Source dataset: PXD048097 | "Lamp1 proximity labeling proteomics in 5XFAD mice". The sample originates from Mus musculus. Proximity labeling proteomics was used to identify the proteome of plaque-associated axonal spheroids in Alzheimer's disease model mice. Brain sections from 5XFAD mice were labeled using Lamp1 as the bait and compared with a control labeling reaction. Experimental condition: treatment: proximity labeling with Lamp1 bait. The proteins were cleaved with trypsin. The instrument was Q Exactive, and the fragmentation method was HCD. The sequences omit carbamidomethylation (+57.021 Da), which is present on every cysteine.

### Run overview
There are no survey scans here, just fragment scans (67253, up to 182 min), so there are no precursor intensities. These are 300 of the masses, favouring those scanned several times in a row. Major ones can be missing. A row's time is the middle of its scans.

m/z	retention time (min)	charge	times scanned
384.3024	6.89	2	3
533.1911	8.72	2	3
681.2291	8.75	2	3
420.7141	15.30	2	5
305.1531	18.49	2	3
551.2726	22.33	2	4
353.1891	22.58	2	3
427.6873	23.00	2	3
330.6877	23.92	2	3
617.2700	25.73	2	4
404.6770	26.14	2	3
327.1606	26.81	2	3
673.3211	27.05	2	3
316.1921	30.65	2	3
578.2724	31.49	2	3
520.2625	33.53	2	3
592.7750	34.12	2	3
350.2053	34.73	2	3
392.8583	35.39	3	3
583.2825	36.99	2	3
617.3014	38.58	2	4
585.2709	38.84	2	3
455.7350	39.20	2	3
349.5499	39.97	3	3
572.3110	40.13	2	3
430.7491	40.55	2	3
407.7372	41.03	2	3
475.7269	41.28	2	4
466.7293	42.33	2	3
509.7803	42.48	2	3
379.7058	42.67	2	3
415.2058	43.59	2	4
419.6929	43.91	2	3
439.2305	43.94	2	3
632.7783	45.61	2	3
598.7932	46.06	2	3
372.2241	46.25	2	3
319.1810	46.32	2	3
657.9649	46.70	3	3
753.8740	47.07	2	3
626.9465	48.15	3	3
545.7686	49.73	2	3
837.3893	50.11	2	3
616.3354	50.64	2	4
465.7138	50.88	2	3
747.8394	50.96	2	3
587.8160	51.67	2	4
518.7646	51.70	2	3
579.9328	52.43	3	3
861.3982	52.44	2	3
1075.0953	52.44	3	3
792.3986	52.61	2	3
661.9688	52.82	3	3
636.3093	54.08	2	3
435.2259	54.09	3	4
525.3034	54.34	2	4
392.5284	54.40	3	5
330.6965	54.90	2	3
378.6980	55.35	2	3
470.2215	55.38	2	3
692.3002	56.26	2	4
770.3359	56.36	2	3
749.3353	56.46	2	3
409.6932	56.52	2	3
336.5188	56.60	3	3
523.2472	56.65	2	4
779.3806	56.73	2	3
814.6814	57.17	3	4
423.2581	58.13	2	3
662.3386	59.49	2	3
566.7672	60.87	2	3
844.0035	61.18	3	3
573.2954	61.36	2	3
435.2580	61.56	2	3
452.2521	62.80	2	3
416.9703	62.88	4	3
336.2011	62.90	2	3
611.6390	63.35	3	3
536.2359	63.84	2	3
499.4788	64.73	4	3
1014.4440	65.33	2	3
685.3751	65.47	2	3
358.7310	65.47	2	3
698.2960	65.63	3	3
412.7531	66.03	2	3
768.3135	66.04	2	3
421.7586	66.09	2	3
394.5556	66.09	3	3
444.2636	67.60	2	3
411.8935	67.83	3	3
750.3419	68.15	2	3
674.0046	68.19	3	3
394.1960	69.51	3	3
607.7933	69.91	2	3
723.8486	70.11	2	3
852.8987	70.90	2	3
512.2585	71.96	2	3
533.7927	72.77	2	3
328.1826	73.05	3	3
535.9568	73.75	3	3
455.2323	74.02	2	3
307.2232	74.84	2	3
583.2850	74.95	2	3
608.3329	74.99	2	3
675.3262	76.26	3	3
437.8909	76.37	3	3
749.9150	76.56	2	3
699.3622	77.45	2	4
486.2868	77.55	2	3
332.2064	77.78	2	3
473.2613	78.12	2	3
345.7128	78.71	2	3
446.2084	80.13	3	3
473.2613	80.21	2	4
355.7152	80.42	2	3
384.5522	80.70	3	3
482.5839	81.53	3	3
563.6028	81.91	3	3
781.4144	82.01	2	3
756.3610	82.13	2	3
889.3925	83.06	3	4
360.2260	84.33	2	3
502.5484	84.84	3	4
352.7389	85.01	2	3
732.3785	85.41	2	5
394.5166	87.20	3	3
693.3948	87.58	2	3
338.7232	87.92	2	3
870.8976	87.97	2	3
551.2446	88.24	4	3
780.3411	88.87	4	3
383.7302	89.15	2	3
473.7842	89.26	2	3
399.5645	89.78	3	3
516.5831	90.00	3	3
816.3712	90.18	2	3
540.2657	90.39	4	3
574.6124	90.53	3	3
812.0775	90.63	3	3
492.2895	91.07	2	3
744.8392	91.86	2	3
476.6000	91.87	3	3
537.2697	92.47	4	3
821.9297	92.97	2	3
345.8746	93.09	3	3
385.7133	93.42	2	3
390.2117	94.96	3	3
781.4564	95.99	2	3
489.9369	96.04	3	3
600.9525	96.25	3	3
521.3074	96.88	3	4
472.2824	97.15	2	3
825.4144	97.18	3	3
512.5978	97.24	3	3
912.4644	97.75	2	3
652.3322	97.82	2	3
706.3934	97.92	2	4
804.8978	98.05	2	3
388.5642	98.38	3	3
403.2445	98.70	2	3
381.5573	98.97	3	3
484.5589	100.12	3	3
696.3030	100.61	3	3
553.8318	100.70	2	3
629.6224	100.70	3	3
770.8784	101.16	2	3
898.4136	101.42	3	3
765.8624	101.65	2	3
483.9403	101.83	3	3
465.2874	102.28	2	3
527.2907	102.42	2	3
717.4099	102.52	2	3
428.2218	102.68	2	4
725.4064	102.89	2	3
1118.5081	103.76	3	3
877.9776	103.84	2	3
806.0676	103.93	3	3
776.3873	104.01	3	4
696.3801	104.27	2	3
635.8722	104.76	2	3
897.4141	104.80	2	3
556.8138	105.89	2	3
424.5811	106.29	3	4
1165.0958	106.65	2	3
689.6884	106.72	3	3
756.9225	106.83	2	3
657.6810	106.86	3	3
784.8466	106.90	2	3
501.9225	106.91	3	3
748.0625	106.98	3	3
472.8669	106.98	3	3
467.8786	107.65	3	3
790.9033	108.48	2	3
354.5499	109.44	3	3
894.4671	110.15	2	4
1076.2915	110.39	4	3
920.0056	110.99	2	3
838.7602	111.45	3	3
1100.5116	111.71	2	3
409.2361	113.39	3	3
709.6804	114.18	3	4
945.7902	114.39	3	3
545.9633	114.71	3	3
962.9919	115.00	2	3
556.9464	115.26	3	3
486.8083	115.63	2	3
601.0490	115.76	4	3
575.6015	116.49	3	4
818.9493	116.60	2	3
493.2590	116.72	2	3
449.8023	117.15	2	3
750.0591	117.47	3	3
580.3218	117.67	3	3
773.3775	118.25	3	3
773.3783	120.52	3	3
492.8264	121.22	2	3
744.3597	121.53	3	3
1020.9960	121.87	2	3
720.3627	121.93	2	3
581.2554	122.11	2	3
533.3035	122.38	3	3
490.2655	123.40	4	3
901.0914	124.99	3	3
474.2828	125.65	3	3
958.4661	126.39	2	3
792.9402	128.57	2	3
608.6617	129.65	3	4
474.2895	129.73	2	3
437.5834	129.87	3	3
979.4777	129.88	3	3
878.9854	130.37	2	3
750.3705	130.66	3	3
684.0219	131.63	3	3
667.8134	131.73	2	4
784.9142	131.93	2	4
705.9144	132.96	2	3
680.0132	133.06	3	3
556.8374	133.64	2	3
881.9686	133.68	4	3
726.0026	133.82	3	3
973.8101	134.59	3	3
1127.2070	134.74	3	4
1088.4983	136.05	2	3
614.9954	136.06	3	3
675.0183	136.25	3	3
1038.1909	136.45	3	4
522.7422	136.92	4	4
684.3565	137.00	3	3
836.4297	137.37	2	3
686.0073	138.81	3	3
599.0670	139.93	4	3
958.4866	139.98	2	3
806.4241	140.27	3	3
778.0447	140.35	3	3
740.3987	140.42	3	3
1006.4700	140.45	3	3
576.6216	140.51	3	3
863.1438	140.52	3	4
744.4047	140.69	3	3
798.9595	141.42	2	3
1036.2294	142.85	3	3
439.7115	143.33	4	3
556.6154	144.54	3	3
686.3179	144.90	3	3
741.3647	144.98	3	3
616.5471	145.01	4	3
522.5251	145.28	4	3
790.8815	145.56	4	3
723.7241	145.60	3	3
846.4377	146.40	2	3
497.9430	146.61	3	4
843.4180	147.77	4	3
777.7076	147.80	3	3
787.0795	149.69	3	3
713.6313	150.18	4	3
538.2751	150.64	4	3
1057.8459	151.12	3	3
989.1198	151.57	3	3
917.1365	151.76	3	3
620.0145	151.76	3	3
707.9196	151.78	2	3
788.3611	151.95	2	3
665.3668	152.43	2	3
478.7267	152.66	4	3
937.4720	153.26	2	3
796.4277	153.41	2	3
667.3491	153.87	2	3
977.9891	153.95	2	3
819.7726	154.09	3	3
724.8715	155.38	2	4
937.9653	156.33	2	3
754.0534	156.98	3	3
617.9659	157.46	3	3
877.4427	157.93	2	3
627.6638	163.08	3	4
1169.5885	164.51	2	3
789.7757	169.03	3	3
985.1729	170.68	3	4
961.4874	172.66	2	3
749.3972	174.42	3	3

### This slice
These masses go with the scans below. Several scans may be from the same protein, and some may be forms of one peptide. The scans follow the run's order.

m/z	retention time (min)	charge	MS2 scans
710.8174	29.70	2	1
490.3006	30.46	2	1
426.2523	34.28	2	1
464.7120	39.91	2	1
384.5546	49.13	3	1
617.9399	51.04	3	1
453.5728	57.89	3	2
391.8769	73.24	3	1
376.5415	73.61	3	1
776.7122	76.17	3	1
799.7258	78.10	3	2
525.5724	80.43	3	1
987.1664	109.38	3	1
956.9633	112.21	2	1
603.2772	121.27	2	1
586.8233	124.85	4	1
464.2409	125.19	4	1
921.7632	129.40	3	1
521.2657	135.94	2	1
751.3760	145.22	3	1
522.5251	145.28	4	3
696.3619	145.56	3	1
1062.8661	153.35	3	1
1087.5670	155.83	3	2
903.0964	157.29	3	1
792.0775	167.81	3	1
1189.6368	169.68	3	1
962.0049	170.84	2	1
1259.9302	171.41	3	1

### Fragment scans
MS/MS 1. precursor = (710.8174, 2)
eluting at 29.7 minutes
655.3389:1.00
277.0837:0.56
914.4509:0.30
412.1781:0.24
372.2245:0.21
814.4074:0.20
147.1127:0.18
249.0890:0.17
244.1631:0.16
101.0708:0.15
Assignments: 147.11 [y1+] | 244.16 [y2+] | 372.22 [y3+] | 655.34 [y6+] | 914.45 [y9+] | 277.08 [b2+] | 249.09 [a2+] | 412.18 [int(PGEQ)] | 101.07 [imm Q]
Peptide candidates: {"M[+15.9949]ETETSAPGEQPK": 0.99}
From: Electrogenic sodium bicarbonate cotransporter 1 (Slc4a4, O88343)

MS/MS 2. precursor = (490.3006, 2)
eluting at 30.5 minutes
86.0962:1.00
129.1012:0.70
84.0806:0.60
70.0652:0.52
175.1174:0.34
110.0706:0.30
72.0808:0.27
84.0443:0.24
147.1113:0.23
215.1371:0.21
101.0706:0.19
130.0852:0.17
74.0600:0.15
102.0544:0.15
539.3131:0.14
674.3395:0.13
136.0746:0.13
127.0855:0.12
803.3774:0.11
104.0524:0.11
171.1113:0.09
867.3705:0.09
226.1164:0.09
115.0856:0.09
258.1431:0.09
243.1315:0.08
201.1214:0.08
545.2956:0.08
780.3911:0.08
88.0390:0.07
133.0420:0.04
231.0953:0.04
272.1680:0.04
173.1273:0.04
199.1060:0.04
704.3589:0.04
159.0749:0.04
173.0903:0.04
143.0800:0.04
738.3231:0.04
Assignments: 147.11 [y1+] | 539.31 [y5+] | 129.10 [y1-H2O+] | 130.09 [y1-NH3+] | 70.07 [imm P] | 74.06 [imm T] | 84.08 [imm K-NH3] | 86.10 [imm L/I]
Peptide candidates: {"KLGAAPPPTK": 0.60}
From: Vacuolar protein sorting-associated protein 18 homolog (Vps18, Q8R307), if the peptide is right

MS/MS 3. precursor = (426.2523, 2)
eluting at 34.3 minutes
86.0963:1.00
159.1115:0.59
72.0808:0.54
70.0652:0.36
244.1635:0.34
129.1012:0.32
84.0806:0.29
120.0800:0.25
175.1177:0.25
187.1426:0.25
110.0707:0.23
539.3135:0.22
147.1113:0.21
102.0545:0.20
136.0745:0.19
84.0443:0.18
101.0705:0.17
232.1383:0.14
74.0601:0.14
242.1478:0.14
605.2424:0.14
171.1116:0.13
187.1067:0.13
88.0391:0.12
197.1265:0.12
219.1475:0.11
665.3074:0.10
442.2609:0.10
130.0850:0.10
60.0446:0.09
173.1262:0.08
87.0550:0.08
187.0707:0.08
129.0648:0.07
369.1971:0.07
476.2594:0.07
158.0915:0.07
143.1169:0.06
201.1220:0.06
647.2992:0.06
Assignments: 147.11 [y1+] | 442.26 [y4+] | 539.31 [y5+] | 171.11 [b2+] | 242.15 [b3+] | 129.10 [y1-H2O+] | 130.09 [y1-NH3+] | 143.12 [a2+] | 70.07 [imm P] | 74.06 [imm T] | 84.08 [imm K-NH3] | 86.10 [imm L/I]
Peptide candidates: {"LGAAPPPTK": 0.99}
From: Vacuolar protein sorting-associated protein 18 homolog (Vps18, Q8R307)

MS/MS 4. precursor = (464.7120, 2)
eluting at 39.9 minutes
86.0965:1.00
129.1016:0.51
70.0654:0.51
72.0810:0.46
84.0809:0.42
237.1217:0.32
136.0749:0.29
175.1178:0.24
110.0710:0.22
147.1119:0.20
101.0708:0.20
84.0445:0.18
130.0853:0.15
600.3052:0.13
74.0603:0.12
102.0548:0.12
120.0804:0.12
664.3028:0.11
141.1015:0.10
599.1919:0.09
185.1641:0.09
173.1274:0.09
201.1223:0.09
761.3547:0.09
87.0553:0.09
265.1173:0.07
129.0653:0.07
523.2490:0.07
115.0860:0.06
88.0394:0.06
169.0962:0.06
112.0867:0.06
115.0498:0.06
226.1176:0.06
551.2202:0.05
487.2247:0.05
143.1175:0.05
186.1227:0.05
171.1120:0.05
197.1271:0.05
Assignments: 175.12 [y1+] | 551.22 [y4+] | 664.30 [y5+] | 265.12 [b2+] | 487.22 [y4-CH4SO+] | 74.06 [a1+] | 237.12 [a2+] | 86.10 [imm L/I] | 87.06 [imm N] | 88.04 [imm D] | 112.09 [imm R-NH3] | 136.07 [imm Y]
Peptide candidates: {"TYLDM[+15.9949]NR": 0.60, "GGQYFNDK": 0.10}
From: Vacuolar protein sorting-associated protein 18 homolog (Vps18, Q8R307), if the peptide is right

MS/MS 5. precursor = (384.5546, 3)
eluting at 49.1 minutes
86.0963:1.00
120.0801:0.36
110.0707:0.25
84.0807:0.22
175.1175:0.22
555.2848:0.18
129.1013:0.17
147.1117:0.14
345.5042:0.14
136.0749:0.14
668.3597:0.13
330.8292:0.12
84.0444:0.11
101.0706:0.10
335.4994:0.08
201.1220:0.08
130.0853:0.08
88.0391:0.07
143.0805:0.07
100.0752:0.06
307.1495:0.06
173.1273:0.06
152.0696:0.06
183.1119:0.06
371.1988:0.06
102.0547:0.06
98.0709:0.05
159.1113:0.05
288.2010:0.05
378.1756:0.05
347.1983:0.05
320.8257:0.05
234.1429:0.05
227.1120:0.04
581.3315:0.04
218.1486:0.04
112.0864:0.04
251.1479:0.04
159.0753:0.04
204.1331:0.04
Assignments: 147.11 [y1+] | 234.14 [y2+] | 371.20 [y3+] | 555.28 [b5+] | 668.36 [b6+] | 129.10 [y1-H2O+] | 130.09 [y1-NH3+] | 227.11 [b2-NH3+] | 251.15 [int(LH)] | 84.08 [imm K-NH3] | 86.10 [imm L/I] | 88.04 [imm D] | 110.07 [imm H] | 112.09 [imm R-NH3]
Peptide candidates: {"SRPVDILHSK": 0.99}
From: Ermin (Ermn, Q5EBJ4)

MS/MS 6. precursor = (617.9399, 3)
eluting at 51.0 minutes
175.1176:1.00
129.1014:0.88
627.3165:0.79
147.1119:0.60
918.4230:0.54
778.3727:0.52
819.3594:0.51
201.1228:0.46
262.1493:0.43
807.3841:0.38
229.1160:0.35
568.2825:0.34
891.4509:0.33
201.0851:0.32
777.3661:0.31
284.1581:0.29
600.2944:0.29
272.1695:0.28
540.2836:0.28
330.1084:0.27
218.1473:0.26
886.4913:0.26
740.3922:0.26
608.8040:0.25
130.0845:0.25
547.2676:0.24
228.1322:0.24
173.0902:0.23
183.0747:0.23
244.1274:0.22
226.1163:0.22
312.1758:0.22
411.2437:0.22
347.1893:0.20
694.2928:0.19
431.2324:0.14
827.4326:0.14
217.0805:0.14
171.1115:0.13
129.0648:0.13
Assignments: 175.12 [y1+] | 312.18 [y2+] | 411.24 [y3+] | 540.28 [y4+] | 627.32 [y5+] | 740.39 [y6+] | 827.43 [y7+] | 171.11 [b2+]
Peptide candidates: {"IGSM[+15.9949]SDESDSSLSEVHR": 0.99}
From: a variant or close relative of Kinesin-like protein KIF21A (Kif21a, Q9QXL2)

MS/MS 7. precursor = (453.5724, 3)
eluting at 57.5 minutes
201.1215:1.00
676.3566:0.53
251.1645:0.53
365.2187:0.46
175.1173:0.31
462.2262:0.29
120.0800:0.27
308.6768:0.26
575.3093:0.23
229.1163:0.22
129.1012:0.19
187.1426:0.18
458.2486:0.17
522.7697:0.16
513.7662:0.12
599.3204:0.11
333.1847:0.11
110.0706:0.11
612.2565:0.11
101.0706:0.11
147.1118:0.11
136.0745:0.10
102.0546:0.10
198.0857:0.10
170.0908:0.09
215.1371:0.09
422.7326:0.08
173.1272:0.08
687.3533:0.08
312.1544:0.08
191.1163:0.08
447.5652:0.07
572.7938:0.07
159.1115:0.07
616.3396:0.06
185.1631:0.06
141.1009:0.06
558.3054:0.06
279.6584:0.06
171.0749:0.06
Assignments: 147.11 [y1+] | 462.23 [y4+] | 687.35 [y6+] | 129.10 [y1-H2O+] | 447.57 [precursor-H2O+++] | 101.07 [imm Q]
Peptide candidates: {"KSDGGVKPQSNNK": 0.90}
From: Calcium/calmodulin-dependent protein kinase II gamma (Camk2g, A0A286YCW8)

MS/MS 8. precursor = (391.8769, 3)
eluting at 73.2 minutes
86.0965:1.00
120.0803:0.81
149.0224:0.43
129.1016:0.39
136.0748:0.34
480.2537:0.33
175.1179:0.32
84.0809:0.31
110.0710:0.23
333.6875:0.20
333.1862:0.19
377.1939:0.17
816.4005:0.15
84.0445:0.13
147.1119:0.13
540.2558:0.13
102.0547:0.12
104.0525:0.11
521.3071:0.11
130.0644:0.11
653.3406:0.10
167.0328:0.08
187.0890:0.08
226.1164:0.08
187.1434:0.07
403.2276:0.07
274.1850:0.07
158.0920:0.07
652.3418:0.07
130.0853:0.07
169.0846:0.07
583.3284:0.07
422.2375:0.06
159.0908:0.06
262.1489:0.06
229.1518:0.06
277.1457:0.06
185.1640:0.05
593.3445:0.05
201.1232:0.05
Assignments: 175.12 [y1+] | 262.15 [y2+] | 333.19 [y3+] | 480.25 [y4+] | 158.09 [y1-NH3+] | 377.19 [b3-H2O+] | 84.04 [imm E-H2O] | 84.08 [imm K-NH3] | 86.10 [imm L/I] | 102.05 [imm E] | 110.07 [imm H] | 120.08 [imm F] | 159.09 [imm W]
Peptide candidates: {"HKEWLFASR": 0.99}
From: Vacuolar protein sorting-associated protein 18 homolog (Vps18, Q8R307)

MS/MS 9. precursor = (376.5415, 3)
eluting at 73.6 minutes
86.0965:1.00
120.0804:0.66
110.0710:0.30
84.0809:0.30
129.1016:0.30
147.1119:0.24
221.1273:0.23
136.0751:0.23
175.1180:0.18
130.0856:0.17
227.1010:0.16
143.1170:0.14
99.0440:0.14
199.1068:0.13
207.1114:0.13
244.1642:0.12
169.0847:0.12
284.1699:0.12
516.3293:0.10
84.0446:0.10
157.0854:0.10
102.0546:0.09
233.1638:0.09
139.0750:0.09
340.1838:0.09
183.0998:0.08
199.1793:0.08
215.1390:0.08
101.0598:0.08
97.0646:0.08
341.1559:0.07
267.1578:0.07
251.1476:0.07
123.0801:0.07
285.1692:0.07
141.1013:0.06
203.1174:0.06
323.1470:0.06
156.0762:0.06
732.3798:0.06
Assignments: 147.11 [y1+] | 284.17 [y2+] | 129.10 [y1-H2O+] | 130.09 [y1-NH3+] | 340.18 [int(PEL)] | 84.04 [imm E-H2O] | 84.08 [imm K-NH3] | 86.10 [imm L/I] | 102.05 [imm E] | 110.07 [imm H] | 136.08 [imm Y]
Peptide candidates: {"VPELYEIHK": 0.90}
From: Breakpoint cluster region protein (Bcr, Q6PAJ1)

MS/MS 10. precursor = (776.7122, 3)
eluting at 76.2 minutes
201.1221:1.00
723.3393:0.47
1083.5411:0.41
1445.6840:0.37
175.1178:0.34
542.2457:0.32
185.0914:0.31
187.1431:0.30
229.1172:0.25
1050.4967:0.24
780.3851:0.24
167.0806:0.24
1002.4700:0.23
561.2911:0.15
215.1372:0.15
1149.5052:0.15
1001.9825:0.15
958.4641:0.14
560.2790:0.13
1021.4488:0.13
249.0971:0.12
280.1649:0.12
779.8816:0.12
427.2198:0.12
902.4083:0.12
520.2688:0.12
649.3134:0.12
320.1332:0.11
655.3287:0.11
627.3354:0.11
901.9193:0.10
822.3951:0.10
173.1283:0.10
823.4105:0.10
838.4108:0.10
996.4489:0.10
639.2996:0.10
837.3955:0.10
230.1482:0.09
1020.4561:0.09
Assignments: 520.27 [y5+] | 649.31 [y6+] | 1020.46 [y9+] | 1149.51 [y10+] | 639.30 [y11++] | 1445.68 [y13+] | 723.34 [y13++] | 779.88 [y14++] | 837.40 [y15++] | 901.92 [y16++] | 958.46 [y17++] | 1001.98 [y18++] | 1050.50 [y19++] | 229.12 [b2+] | 655.33 [b6+] | 230.15 [y2-H2O+] | 201.12 [a2+] | 627.34 [a6+] | 167.08 [int(PS-H2O)] | 185.09 [int(PS)] | 427.22 [int(EPSL)] | 542.25 [int(PSLED)]
Peptide candidates: {"VEPSLEDLPAKENQEETGNTK": 0.99}
From: Ermin (Ermn, Q5EBJ4)

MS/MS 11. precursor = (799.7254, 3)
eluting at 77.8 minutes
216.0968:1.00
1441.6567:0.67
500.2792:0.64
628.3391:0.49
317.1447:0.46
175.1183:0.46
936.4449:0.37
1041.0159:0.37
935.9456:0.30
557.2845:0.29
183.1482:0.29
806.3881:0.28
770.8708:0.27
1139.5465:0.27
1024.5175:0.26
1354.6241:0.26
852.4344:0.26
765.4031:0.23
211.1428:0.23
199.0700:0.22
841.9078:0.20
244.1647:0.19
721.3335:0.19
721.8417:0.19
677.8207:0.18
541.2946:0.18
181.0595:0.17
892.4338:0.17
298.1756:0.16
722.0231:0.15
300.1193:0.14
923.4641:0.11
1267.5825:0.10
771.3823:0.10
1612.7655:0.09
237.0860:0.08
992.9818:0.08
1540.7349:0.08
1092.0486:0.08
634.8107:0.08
Assignments: 175.12 [y1+] | 500.28 [y4+] | 628.34 [y6+] | 765.40 [y7+] | 852.43 [y8+] | 923.46 [y9+] | 1024.52 [y10+] | 1139.55 [y11+] | 1267.58 [y12+] | 1354.62 [y13+] | 677.82 [y13++] | 1441.66 [y14+] | 721.33 [y14++] | 1540.73 [y15+] | 770.87 [y15++] | 806.39 [y16++] | 841.91 [y17++] | 892.43 [y18++] | 935.95 [y19++] | 1041.02 [y21++] | 216.10 [b2+] | 317.14 [b3+] | 199.07 [b2-NH3+] | 300.12 [b3-NH3+] | 183.15 [int(PL-CO)] | 211.14 [int(PL)] | 298.18 [int(PLS)] | 541.29 [int(PLSTAA)] | 721.84 [y14++ 13C] | 936.44 [y19++ 13C]
Peptide candidates: {"SQTPLSTAAVSSQDTASHGAPLDR": 0.99}
From: Regulating synaptic membrane exocytosis protein 1 (Rims1, Q99NE5)

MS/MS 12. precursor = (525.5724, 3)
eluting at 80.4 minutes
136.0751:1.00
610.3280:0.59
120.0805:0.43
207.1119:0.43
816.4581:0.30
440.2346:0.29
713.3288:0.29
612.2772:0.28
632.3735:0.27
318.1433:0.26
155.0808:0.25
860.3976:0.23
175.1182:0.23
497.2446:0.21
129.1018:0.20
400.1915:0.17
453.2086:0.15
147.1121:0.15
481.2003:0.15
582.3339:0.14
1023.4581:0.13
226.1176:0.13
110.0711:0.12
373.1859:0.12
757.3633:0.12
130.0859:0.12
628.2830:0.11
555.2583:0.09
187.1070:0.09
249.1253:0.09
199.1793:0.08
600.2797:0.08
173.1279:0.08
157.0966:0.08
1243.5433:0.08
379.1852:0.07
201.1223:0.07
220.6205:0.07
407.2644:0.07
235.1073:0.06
Assignments: 175.12 [y1+] | 440.23 [y4+] | 220.62 [y4++] | 555.26 [y5+] | 612.28 [y6+] | 713.33 [y7+] | 860.40 [y8+] | 1023.46 [y9+] | 1243.54 [y11+] | 235.11 [b2+] | 207.11 [a2+] | 155.08 [int(PG)] | 318.14 [int(YPG)] | 110.07 [imm H] | 120.08 [imm F] | 136.08 [imm Y]
Peptide candidates: {"AYPGYYFTGDGAHR": 0.99}
From: Acetyl-coenzyme A synthetase 2-like, mitochondrial (Acss1, Q99NB1)
Likely interfering peptide: NREPLM[+15.9949]PSPQFIK (3+, m/z 524.95): 147.11 [y1+] | 400.19 [b3+] | 407.26 [y3+] | 497.24 [b4+] | 610.33 [b5+] | 632.37 [y5+] | 757.36 [b6+] | 816.46 [y7+]

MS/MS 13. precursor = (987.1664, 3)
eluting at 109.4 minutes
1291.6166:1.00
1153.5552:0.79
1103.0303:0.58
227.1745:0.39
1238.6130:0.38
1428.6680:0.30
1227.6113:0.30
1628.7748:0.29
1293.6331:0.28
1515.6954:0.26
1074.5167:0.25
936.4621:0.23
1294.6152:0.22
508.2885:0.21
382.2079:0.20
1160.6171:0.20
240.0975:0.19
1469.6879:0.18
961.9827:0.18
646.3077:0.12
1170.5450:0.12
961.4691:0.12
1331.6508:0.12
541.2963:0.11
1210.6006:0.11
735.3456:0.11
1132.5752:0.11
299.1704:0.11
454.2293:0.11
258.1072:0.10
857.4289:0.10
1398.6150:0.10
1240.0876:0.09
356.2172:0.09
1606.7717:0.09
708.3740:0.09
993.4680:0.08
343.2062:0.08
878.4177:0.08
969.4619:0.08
Assignments: 508.29 [y4+] | 708.37 [y6+] | 936.46 [y8+] | 1291.62 [y11+] | 646.31 [y11++] | 1428.67 [y12+] | 1515.70 [y13+] | 1628.77 [y14+] | 961.47 [y17++] | 1074.52 [y19++] | 1103.03 [y20++] | 1153.56 [y21++] | 1238.61 [y23++] | 227.17 [b2+] | 356.22 [b3+] | 541.30 [b5+] | 1293.63 [y24-H2O++] | 240.10 [int(EQ-H2O)] | 258.11 [int(EQ)] | 299.17 [int(QGI)]
Peptide candidates: {"LLEQGITGPEGHVLSHPEEVEAEAVYR": 0.99}
From: Dihydropyrimidinase-related protein 4 (Dpysl4, O35098)

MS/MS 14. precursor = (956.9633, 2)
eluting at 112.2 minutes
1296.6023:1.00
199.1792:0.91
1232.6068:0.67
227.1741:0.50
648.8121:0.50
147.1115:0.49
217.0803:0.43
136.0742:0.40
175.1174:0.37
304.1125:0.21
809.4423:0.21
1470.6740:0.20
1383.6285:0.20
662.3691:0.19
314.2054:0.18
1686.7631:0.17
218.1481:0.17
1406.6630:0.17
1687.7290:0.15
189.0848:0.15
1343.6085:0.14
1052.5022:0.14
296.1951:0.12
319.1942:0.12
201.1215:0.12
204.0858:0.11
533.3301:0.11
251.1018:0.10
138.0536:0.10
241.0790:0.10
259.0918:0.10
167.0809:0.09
Assignments: 147.11 [y1+] | 218.15 [y2+] | 319.19 [y3+] | 533.33 [y5+] | 662.37 [y6+] | 809.44 [y7+] | 1052.50 [y9+] | 1296.60 [y11+] | 648.81 [y11++] | 1383.63 [y12+] | 1470.67 [y13+] | 1686.76 [y15+] | 227.17 [b2+] | 314.21 [b3+] | 201.12 [y2-NH3+] | 1232.61 [y11-CH4SO+] | 1406.66 [y13-CH4SO+] | 296.20 [b3-H2O+] | 199.18 [a2+] | 189.08 [int(SE-CO)] | 217.08 [int(SE)] | 304.11 [int(SES)]
Peptide candidates: {"LISESSPM[+15.9949]NEFETLTAK": 0.99}
From: Kinesin-like protein KIF21A (Kif21a, Q9QXL2)

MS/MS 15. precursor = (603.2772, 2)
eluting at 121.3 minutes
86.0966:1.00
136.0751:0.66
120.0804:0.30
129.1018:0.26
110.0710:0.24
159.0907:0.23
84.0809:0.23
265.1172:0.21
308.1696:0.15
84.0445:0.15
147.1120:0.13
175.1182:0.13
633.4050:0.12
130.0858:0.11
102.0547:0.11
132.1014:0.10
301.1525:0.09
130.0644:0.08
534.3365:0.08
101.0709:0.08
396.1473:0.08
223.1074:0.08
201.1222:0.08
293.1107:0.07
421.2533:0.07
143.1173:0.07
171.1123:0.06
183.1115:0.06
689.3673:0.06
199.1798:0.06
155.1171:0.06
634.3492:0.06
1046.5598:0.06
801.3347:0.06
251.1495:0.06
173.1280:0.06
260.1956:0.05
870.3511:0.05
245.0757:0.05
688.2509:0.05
Assignments: 132.10 [y1+] | 293.11 [b2+] | 688.25 [b5+] | 801.33 [b6+] | 870.35 [b7-H2O+] | 265.12 [a2+] | 173.13 [int(LS-CO)] | 183.11 [int(LS-H2O)] | 201.12 [int(LS)] | 251.15 [int(HL)] | 84.04 [imm E-H2O] | 86.10 [imm L/I] | 102.05 [imm E] | 110.07 [imm H] | 136.08 [imm Y] | 159.09 [imm W]
Peptide candidates: {"YEEEHLSWL": 0.98}
From: Vacuolar protein sorting-associated protein 18 homolog (Vps18, Q8R307)
Likely interfering peptide: LGHILVVDEADKAPTNVTCILK (4+, m/z 602.33): 147.11 [y1+] | 171.11 [b2+] | 260.20 [y2+] | 308.17 [b3+] | 421.25 [b4+] | 534.34 [b5+] | 633.41 [b6+]

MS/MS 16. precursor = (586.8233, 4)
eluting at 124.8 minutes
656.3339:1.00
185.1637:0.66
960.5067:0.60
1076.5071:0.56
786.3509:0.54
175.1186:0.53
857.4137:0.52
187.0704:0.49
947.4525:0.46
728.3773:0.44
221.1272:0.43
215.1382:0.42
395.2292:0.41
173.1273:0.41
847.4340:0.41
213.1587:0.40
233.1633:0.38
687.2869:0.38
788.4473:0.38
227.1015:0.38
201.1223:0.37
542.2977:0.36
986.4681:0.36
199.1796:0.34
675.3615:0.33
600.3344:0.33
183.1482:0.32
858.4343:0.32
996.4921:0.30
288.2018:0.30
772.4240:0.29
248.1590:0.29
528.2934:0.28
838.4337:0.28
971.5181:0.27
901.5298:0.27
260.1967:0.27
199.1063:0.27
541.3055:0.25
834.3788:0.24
Assignments: 260.20 [y2+] | 528.29 [y4+] | 675.36 [y5+] | 788.45 [y6+] | 901.53 [y7+] | 600.33 [b5+]
Peptide candidates: {"LKQTEITSATQNQLLFHMLK": 0.90}
From: Kinesin-like protein KIF21A (Kif21a, Q9QXL2)
Likely interfering peptide: DAEEWFFTK (2+, m/z 586.77): 187.07 [b2+] | 248.16 [y2+] | 395.23 [y3+] | 542.30 [y4+] | 728.38 [y5+] | 857.41 [y6+]

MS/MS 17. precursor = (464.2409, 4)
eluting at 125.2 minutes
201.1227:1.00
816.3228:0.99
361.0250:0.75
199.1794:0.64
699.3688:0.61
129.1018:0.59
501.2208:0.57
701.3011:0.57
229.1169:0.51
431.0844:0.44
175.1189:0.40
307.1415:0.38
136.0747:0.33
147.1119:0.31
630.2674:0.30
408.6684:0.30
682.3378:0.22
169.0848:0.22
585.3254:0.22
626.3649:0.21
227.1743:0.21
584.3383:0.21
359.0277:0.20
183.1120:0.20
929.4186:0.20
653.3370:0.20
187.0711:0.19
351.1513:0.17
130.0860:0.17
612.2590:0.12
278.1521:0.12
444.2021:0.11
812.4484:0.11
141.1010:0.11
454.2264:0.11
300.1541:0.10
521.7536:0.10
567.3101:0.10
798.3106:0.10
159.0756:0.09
Assignments: 147.11 [y1+] | 307.14 [y2+] | 444.20 [y3+] | 501.22 [y4+] | 630.27 [y5+] | 701.30 [y6+] | 351.15 [y6++] | 816.32 [y7+] | 408.67 [y7++] | 929.42 [y8+] | 521.75 [y9++] | 229.12 [b2+] | 585.33 [b5+] | 699.37 [b6+] | 812.45 [b7+] | 129.10 [y1-H2O+] | 130.09 [y1-NH3+] | 612.26 [y5-H2O+] | 798.31 [y7-H2O+] | 567.31 [b5-H2O+] | 682.34 [b6-NH3+] | 201.12 [a2+] | 159.08 [int(DA-CO)] | 187.07 [int(DA)] | 199.18 [int(IL-CO)] | 227.17 [int(IL)] | 300.15 [int(LDA)]
Peptide candidates: {"DLKLDNILLDAEGHCK": 0.99}
From: Protein kinase C epsilon type (Prkce, P16054)

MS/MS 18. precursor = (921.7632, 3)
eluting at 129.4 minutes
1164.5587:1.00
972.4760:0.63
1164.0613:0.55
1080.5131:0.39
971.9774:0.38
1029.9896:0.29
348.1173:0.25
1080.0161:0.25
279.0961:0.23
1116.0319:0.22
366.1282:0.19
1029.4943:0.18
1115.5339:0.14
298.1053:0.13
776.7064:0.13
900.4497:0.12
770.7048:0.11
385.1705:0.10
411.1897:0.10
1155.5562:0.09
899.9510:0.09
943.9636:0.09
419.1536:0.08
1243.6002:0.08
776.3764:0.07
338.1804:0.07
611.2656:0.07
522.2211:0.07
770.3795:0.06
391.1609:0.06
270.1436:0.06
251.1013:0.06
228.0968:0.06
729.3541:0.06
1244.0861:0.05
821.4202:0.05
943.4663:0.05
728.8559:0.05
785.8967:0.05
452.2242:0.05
Assignments: nothing assigned
Peptide candidates: unknown

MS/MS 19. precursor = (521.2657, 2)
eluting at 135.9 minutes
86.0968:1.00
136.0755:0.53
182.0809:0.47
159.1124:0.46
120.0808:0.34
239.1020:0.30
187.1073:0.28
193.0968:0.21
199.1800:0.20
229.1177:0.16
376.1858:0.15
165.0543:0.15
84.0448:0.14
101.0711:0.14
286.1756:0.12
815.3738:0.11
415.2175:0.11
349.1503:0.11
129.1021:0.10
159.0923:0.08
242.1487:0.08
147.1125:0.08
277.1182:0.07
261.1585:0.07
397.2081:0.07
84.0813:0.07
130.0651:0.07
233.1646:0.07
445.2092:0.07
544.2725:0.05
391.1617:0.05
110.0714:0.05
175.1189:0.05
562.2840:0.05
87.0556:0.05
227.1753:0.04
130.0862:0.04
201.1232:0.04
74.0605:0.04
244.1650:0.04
Assignments: 147.11 [y1+] | 286.18 [b3+] | 129.10 [y1-H2O+] | 130.09 [y1-NH3+] | 74.06 [imm T] | 84.04 [imm E-H2O] | 84.08 [imm K-NH3] | 86.10 [imm L/I] | 87.06 [imm N] | 101.07 [imm Q] | 110.07 [imm H]
Peptide candidates: {"ITATHENQK": 0.40, "DPDPKEVNK": 0.10}
From: Zinc finger protein 292 (Zfp292, Q9Z2U2), if the peptide is right

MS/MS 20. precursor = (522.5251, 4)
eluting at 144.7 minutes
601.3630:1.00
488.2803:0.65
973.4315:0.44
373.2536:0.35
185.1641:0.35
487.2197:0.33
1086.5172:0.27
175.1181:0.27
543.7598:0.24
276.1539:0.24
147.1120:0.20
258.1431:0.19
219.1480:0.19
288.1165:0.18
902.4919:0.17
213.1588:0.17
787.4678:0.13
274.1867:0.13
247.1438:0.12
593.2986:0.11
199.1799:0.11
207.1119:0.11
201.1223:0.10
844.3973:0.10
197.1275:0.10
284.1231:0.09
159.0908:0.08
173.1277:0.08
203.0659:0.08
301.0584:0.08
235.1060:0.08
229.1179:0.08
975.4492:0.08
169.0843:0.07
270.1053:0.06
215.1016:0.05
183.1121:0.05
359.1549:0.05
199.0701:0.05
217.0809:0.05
Assignments: nothing assigned
Peptide candidates: no reliable match

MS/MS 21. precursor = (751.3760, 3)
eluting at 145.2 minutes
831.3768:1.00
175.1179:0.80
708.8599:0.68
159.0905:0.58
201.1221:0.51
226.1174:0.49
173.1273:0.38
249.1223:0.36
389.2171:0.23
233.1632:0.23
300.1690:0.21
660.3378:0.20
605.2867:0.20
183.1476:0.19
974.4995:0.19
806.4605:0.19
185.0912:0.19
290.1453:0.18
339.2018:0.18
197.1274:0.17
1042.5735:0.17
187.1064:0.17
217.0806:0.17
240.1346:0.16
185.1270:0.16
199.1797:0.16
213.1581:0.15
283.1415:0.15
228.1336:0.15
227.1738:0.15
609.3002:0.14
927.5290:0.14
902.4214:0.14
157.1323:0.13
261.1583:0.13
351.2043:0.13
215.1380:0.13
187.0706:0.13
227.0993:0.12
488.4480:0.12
Assignments: 175.12 [y1+] | 290.15 [y2+] | 605.29 [y5+] | 831.38 [y7+] | 902.42 [y8+] | 261.16 [b2+] | 389.22 [b3+] | 927.53 [b8+] | 233.16 [a2+] | 339.20 [int(QIP)] | 660.34 [int(PQISYA)]
Peptide candidates: {"LFQIPQISYASTAPELSDDR isolated at M+1": 0.80, "LFQIPQ[+0.9840]ISYASTAPELSDDR": 0.10}
From: Metabotropic glutamate receptor 7 (Grm7, Q68ED2)

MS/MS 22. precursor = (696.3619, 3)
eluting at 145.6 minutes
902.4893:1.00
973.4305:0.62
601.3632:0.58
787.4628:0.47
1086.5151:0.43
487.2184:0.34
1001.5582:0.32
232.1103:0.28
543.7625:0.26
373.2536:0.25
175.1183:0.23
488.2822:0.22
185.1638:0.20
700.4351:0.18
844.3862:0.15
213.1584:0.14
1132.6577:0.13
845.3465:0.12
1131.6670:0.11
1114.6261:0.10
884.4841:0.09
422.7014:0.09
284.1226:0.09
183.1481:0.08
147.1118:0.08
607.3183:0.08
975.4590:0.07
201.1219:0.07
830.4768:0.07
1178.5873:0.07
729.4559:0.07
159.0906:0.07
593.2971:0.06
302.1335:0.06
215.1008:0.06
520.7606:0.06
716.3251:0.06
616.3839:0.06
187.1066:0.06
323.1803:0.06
Assignments: nothing assigned
Peptide candidates: no reliable match

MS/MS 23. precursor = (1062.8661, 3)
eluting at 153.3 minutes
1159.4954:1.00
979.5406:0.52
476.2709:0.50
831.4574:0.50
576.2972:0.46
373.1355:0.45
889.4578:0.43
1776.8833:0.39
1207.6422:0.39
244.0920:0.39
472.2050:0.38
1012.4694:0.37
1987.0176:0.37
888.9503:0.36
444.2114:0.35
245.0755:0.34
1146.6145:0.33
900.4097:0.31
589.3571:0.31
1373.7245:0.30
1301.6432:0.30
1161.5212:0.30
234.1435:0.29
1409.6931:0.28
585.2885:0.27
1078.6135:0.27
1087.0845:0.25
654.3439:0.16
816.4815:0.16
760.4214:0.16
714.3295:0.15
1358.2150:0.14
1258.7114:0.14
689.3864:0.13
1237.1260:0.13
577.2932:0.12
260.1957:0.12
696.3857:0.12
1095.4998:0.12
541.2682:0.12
Assignments: 234.14 [y2+] | 476.27 [y4+] | 589.36 [y5+] | 816.48 [y7+] | 979.54 [y8+] | 1078.61 [y9+] | 1207.64 [y10+] | 1776.88 [y16+] | 888.95 [y16++] | 1987.02 [y18+] | 1237.13 [y22++] | 1301.64 [y23++] | 1358.22 [y24++] | 244.09 [b3+] | 373.14 [b4+] | 472.21 [b5+] | 585.29 [b6+] | 714.33 [b7+] | 900.41 [b8+] | 1095.50 [b21-H2O++] | 444.21 [a5+] | 245.08 [int(DE)] | 889.46 [y16++ 13C]
Peptide candidates: {"AGDEVLEWN[+0.9840]GKPLPGATNEEVYNIILESK": 0.65, "AGDEVLEWNGKPLPGATN[+0.9840]EEVYNIILESK": 0.05}
From: Regulating synaptic membrane exocytosis protein 1 (Rims1, Q99NE5), if the peptide is right

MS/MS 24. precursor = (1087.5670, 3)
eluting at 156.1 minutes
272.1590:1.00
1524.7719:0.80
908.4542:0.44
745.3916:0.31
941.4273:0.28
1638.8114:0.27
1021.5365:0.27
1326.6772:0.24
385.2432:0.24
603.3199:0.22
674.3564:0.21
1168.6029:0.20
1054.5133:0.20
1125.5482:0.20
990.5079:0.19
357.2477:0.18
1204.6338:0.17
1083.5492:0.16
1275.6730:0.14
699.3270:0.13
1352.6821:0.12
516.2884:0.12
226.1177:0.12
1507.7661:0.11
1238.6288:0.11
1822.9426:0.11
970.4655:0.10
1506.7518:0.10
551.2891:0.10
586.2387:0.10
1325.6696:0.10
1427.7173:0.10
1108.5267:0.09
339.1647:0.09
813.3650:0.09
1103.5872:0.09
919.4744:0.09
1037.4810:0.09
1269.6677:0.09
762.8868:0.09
Assignments: 516.29 [y5+] | 603.32 [y6+] | 674.36 [y7+] | 745.39 [y8+] | 908.45 [y9+] | 1021.54 [y10+] | 1168.60 [y11+] | 1269.67 [y12+] | 1326.68 [y13+] | 1427.72 [y14+] | 1524.77 [y15+] | 762.89 [y15++] | 1638.81 [y16+] | 1822.94 [y18+] | 272.16 [b3+] | 385.24 [b4+] | 970.47 [b10+] | 1083.55 [b11+] | 1325.67 [b13+] | 1506.75 [y15-H2O+] | 1507.77 [y15-NH3+] | 357.25 [a4+]
Peptide candidates: {"TVAIPSGESQINQIALNPTGTFLYAASGNAVR": 0.99}
From: Kinesin-like protein KIF21A (Kif21a, Q9QXL2)
Likely interfering peptide: HLSNVSSTGSIDM[+15.9949]VDSPQLATLADEVSASLAK (3+, m/z 1087.20): 551.29 [b5+] | 919.47 [y9+] | 990.51 [y10+] | 1103.59 [y11+] | 1204.63 [y12+] | 1275.67 [y13+]

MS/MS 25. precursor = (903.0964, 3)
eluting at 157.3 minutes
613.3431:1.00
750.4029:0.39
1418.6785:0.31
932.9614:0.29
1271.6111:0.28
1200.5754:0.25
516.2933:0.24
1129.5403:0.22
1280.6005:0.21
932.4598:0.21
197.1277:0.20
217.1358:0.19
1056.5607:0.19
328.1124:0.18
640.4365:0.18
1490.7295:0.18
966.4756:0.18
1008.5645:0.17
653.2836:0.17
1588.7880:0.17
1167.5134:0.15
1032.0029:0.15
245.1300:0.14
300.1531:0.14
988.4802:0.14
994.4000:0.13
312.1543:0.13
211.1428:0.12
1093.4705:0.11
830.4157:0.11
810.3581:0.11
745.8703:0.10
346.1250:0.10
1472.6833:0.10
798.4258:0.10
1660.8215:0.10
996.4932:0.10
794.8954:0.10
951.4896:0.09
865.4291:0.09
Assignments: 516.29 [y4+] | 613.34 [y5+] | 750.40 [y6+] | 865.43 [y7+] | 966.48 [y8+] | 1129.54 [y9+] | 1200.58 [y10+] | 1271.61 [y11+] | 1418.68 [y12+] | 1588.79 [y14+] | 794.90 [y14++] | 830.42 [y15++] | 932.46 [y17++] | 996.49 [y18++] | 1032.00 [y19++] | 300.15 [b3+] | 245.13 [int(PF)] | 328.11 [int(EDT-H2O)] | 346.13 [int(EDT)] | 932.96 [y17++ 13C]
Peptide candidates: {"AVEDTEAQGFAGLFAAYTDHPPPFR": 0.99}
From: Vacuolar protein sorting-associated protein 18 homolog (Vps18, Q8R307)

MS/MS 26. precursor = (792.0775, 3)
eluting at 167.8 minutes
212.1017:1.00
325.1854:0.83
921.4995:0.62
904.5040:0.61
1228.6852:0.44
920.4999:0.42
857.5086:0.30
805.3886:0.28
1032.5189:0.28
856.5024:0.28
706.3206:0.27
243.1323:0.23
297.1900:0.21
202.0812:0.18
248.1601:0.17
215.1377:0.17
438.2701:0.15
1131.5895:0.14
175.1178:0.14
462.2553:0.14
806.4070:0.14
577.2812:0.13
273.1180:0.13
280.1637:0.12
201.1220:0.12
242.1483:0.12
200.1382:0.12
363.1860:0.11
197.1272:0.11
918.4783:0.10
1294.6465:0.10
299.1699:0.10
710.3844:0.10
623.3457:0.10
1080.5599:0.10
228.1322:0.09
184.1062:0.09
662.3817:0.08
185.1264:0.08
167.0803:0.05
Assignments: 248.16 [y2+] | 363.19 [y3+] | 462.26 [y4+] | 577.28 [y5+] | 706.32 [y6+] | 805.39 [y7+] | 918.48 [y8+] | 1032.52 [y9+] | 1131.59 [y10+] | 1294.65 [y11+] | 202.08 [b2+] | 273.12 [b3+] | 710.38 [b7+] | 1080.56 [b10+] | 325.19 [int(PVQ)] | 438.27 [int(PVQI)]
Peptide candidates: {"NSAPVQILQEYVNLVEDVDTK": 0.99}
From: Spermatogenesis-defective protein 39 homolog (Vipas39, Q8BGQ1)

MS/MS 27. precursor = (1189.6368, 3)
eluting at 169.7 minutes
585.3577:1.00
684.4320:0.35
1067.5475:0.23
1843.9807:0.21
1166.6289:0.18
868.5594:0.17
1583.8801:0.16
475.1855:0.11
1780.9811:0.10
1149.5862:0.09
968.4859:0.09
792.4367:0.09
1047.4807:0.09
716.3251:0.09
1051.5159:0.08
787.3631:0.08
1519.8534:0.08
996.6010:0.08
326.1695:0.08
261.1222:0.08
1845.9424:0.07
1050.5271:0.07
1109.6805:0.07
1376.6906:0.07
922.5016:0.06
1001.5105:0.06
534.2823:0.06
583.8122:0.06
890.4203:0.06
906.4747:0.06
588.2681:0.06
Assignments: 585.36 [y5+] | 684.43 [y6+] | 868.56 [y8+] | 996.60 [y9+] | 1109.68 [y10+] | 1583.88 [y14+] | 792.44 [y14++] | 1843.98 [y16+] | 922.50 [y16++] | 968.49 [b9+] | 1067.55 [b10+] | 1166.63 [b11+] | 1050.53 [b10-NH3+] | 1149.59 [b11-NH3+] | 261.12 [int(PY)] | 326.17 [int(VPE)] | 475.19 [int(PTM[+15.9949]E)] | 588.27 [int(PTM[+15.9949]EL)] | 716.33 [int(PTM[+15.9949]ELQ)]
Peptide candidates: {"FLGPDNNPLVVLNLSEPYPTM[+15.9949]ELQAIVPEVLK isolated at M+1": 0.85}
From: Inactive phospholipase C-like protein 2 (Plcl2, Q8K394)

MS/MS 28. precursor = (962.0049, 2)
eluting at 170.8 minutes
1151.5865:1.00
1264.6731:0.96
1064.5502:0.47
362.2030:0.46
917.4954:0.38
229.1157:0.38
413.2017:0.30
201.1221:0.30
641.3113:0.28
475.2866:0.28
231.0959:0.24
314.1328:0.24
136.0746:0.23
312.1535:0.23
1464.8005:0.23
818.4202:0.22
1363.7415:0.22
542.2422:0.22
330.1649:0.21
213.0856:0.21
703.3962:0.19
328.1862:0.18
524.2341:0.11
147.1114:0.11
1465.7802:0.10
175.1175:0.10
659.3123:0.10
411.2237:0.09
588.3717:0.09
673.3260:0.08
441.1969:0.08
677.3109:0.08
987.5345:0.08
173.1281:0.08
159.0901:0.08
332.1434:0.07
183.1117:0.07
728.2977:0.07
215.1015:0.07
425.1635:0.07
Assignments: 147.11 [y1+] | 362.20 [y4+] | 475.29 [y5+] | 588.37 [y6+] | 703.40 [y7+] | 818.42 [y8+] | 917.50 [y9+] | 1064.55 [y10+] | 1151.59 [y11+] | 1264.67 [y12+] | 1363.74 [y13+] | 1464.80 [y14+] | 229.12 [b2+] | 330.16 [b3+] | 659.31 [b6+] | 312.15 [b3-H2O+] | 441.20 [b4-H2O+] | 542.24 [b5-H2O+] | 641.31 [b6-H2O+] | 201.12 [a2+] | 213.09 [int(ET-H2O)] | 215.10 [int(VD)] | 231.10 [int(ET)] | 314.13 [int(TET-H2O)] | 332.14 [int(TET)]
Peptide candidates: {"VETETVLSFVDDIISGAK": 0.99}
From: Astrotactin-1 (Astn1, Q61137)

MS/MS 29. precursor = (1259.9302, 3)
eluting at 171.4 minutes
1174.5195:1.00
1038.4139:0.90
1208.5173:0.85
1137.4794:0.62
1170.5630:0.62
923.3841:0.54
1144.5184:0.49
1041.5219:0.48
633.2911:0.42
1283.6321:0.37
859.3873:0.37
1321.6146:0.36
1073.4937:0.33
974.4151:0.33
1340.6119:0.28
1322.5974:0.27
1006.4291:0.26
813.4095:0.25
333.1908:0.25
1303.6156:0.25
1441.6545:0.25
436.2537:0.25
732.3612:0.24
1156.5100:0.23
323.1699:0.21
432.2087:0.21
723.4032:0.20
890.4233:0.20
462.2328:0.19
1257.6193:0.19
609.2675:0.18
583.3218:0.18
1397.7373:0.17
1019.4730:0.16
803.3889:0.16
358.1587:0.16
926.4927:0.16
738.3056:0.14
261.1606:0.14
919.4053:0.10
Assignments: 333.19 [y2+] | 462.23 [y3+] | 609.27 [y4+] | 738.31 [y5+] | 923.38 [y7+] | 1038.41 [y8+] | 1137.48 [y9+] | 1208.52 [y10+] | 1321.61 [y11+] | 261.16 [b2+] | 919.41 [b8+] | 1006.43 [b9+] | 1174.52 [b11+] | 859.39 [y7-CH4SO+] | 974.42 [y8-CH4SO+] | 1144.52 [y10-CH4SO+] | 1156.51 [b11-H2O+] | 323.17 [int(PPQ)] | 358.16 [int(ELD)] | 436.25 [int(PPQL)] | 583.32 [int(PPQLF)]
Peptide candidates: {"FILGEEDDSPAPPQLFTELDELLAVDGQEM[+15.9949]EWK": 0.90}
From: Electrogenic sodium bicarbonate cotransporter 1 (Slc4a4, O88343)

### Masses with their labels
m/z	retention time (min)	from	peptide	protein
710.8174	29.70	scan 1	M[+15.9949]ETETSAPGEQPK	Slc4a4
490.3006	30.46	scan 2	KLGAAPPPTK (uncertain)	Vps18, if the peptide is right
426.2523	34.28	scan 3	LGAAPPPTK	Vps18
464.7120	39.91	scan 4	TYLDM[+15.9949]NR (uncertain)	Vps18, if the peptide is right
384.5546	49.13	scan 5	SRPVDILHSK	Ermn
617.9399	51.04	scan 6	IGSM[+15.9949]SDESDSSLSEVHR	a variant or close relative of Kif21a
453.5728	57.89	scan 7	KSDGGVKPQSNNK	Camk2g
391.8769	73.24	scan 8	HKEWLFASR	Vps18
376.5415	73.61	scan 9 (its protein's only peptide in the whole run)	VPELYEIHK	Bcr (rests on one peptide)
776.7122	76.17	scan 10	VEPSLEDLPAKENQEETGNTK	Ermn
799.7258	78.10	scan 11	SQTPLSTAAVSSQDTASHGAPLDR	Rims1
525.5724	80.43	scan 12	AYPGYYFTGDGAHR	Acss1
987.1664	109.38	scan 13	LLEQGITGPEGHVLSHPEEVEAEAVYR	Dpysl4
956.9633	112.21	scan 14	LISESSPM[+15.9949]NEFETLTAK	Kif21a
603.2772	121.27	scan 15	YEEEHLSWL	Vps18
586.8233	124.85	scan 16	LKQTEITSATQNQLLFHMLK	Kif21a
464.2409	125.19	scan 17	DLKLDNILLDAEGHCK	Prkce
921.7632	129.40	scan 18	unknown	-
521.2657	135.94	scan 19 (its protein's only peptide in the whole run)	ITATHENQK (only a guess)	Zfp292, if the peptide is right (rests on one peptide)
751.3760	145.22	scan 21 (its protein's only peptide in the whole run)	LFQIPQISYASTAPELSDDR isolated at M+1 (uncertain)	Grm7 (rests on one peptide)
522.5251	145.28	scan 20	unknown	-
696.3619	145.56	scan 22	unknown	-
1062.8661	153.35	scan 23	AGDEVLEWN[+0.9840]GKPLPGATNEEVYNIILESK (uncertain)	Rims1, if the peptide is right
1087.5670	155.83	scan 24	TVAIPSGESQINQIALNPTGTFLYAASGNAVR	Kif21a
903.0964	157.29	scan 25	AVEDTEAQGFAGLFAAYTDHPPPFR	Vps18
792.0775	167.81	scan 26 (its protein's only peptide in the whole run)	NSAPVQILQEYVNLVEDVDTK	Vipas39 (rests on one peptide)
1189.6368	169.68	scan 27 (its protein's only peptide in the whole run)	FLGPDNNPLVVLNLSEPYPTM[+15.9949]ELQAIVPEVLK isolated at M+1	Plcl2 (rests on one peptide)
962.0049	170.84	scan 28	VETETVLSFVDDIISGAK	Astn1
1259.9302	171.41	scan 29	FILGEEDDSPAPPQLFTELDELLAVDGQEM[+15.9949]EWK	Slc4a4

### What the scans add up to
- Scans 1 and 29: 2 peptides of Electrogenic sodium bicarbonate cotransporter 1 (Slc4a4, O88343). These scans cover residues 94-126 and 857-869 of its 1079 residues.
- Scans 3, 8, 15 and 25: 4 peptides of Vacuolar protein sorting-associated protein 18 homolog (Vps18, Q8R307). These scans cover residues 235-259, 532-540, 902-910 and 965-973 of its 973 residues. Scans 2 and 4 may belong here too.
- Scans 5 and 10: 2 peptides of Ermin (Ermn, Q5EBJ4). These scans cover residues 45-65 and 158-167 of its 281 residues.
- Scans 6, 14, 16 and 24: 4 peptides of Kinesin-like protein KIF21A (Kif21a, Q9QXL2) or of its close relatives.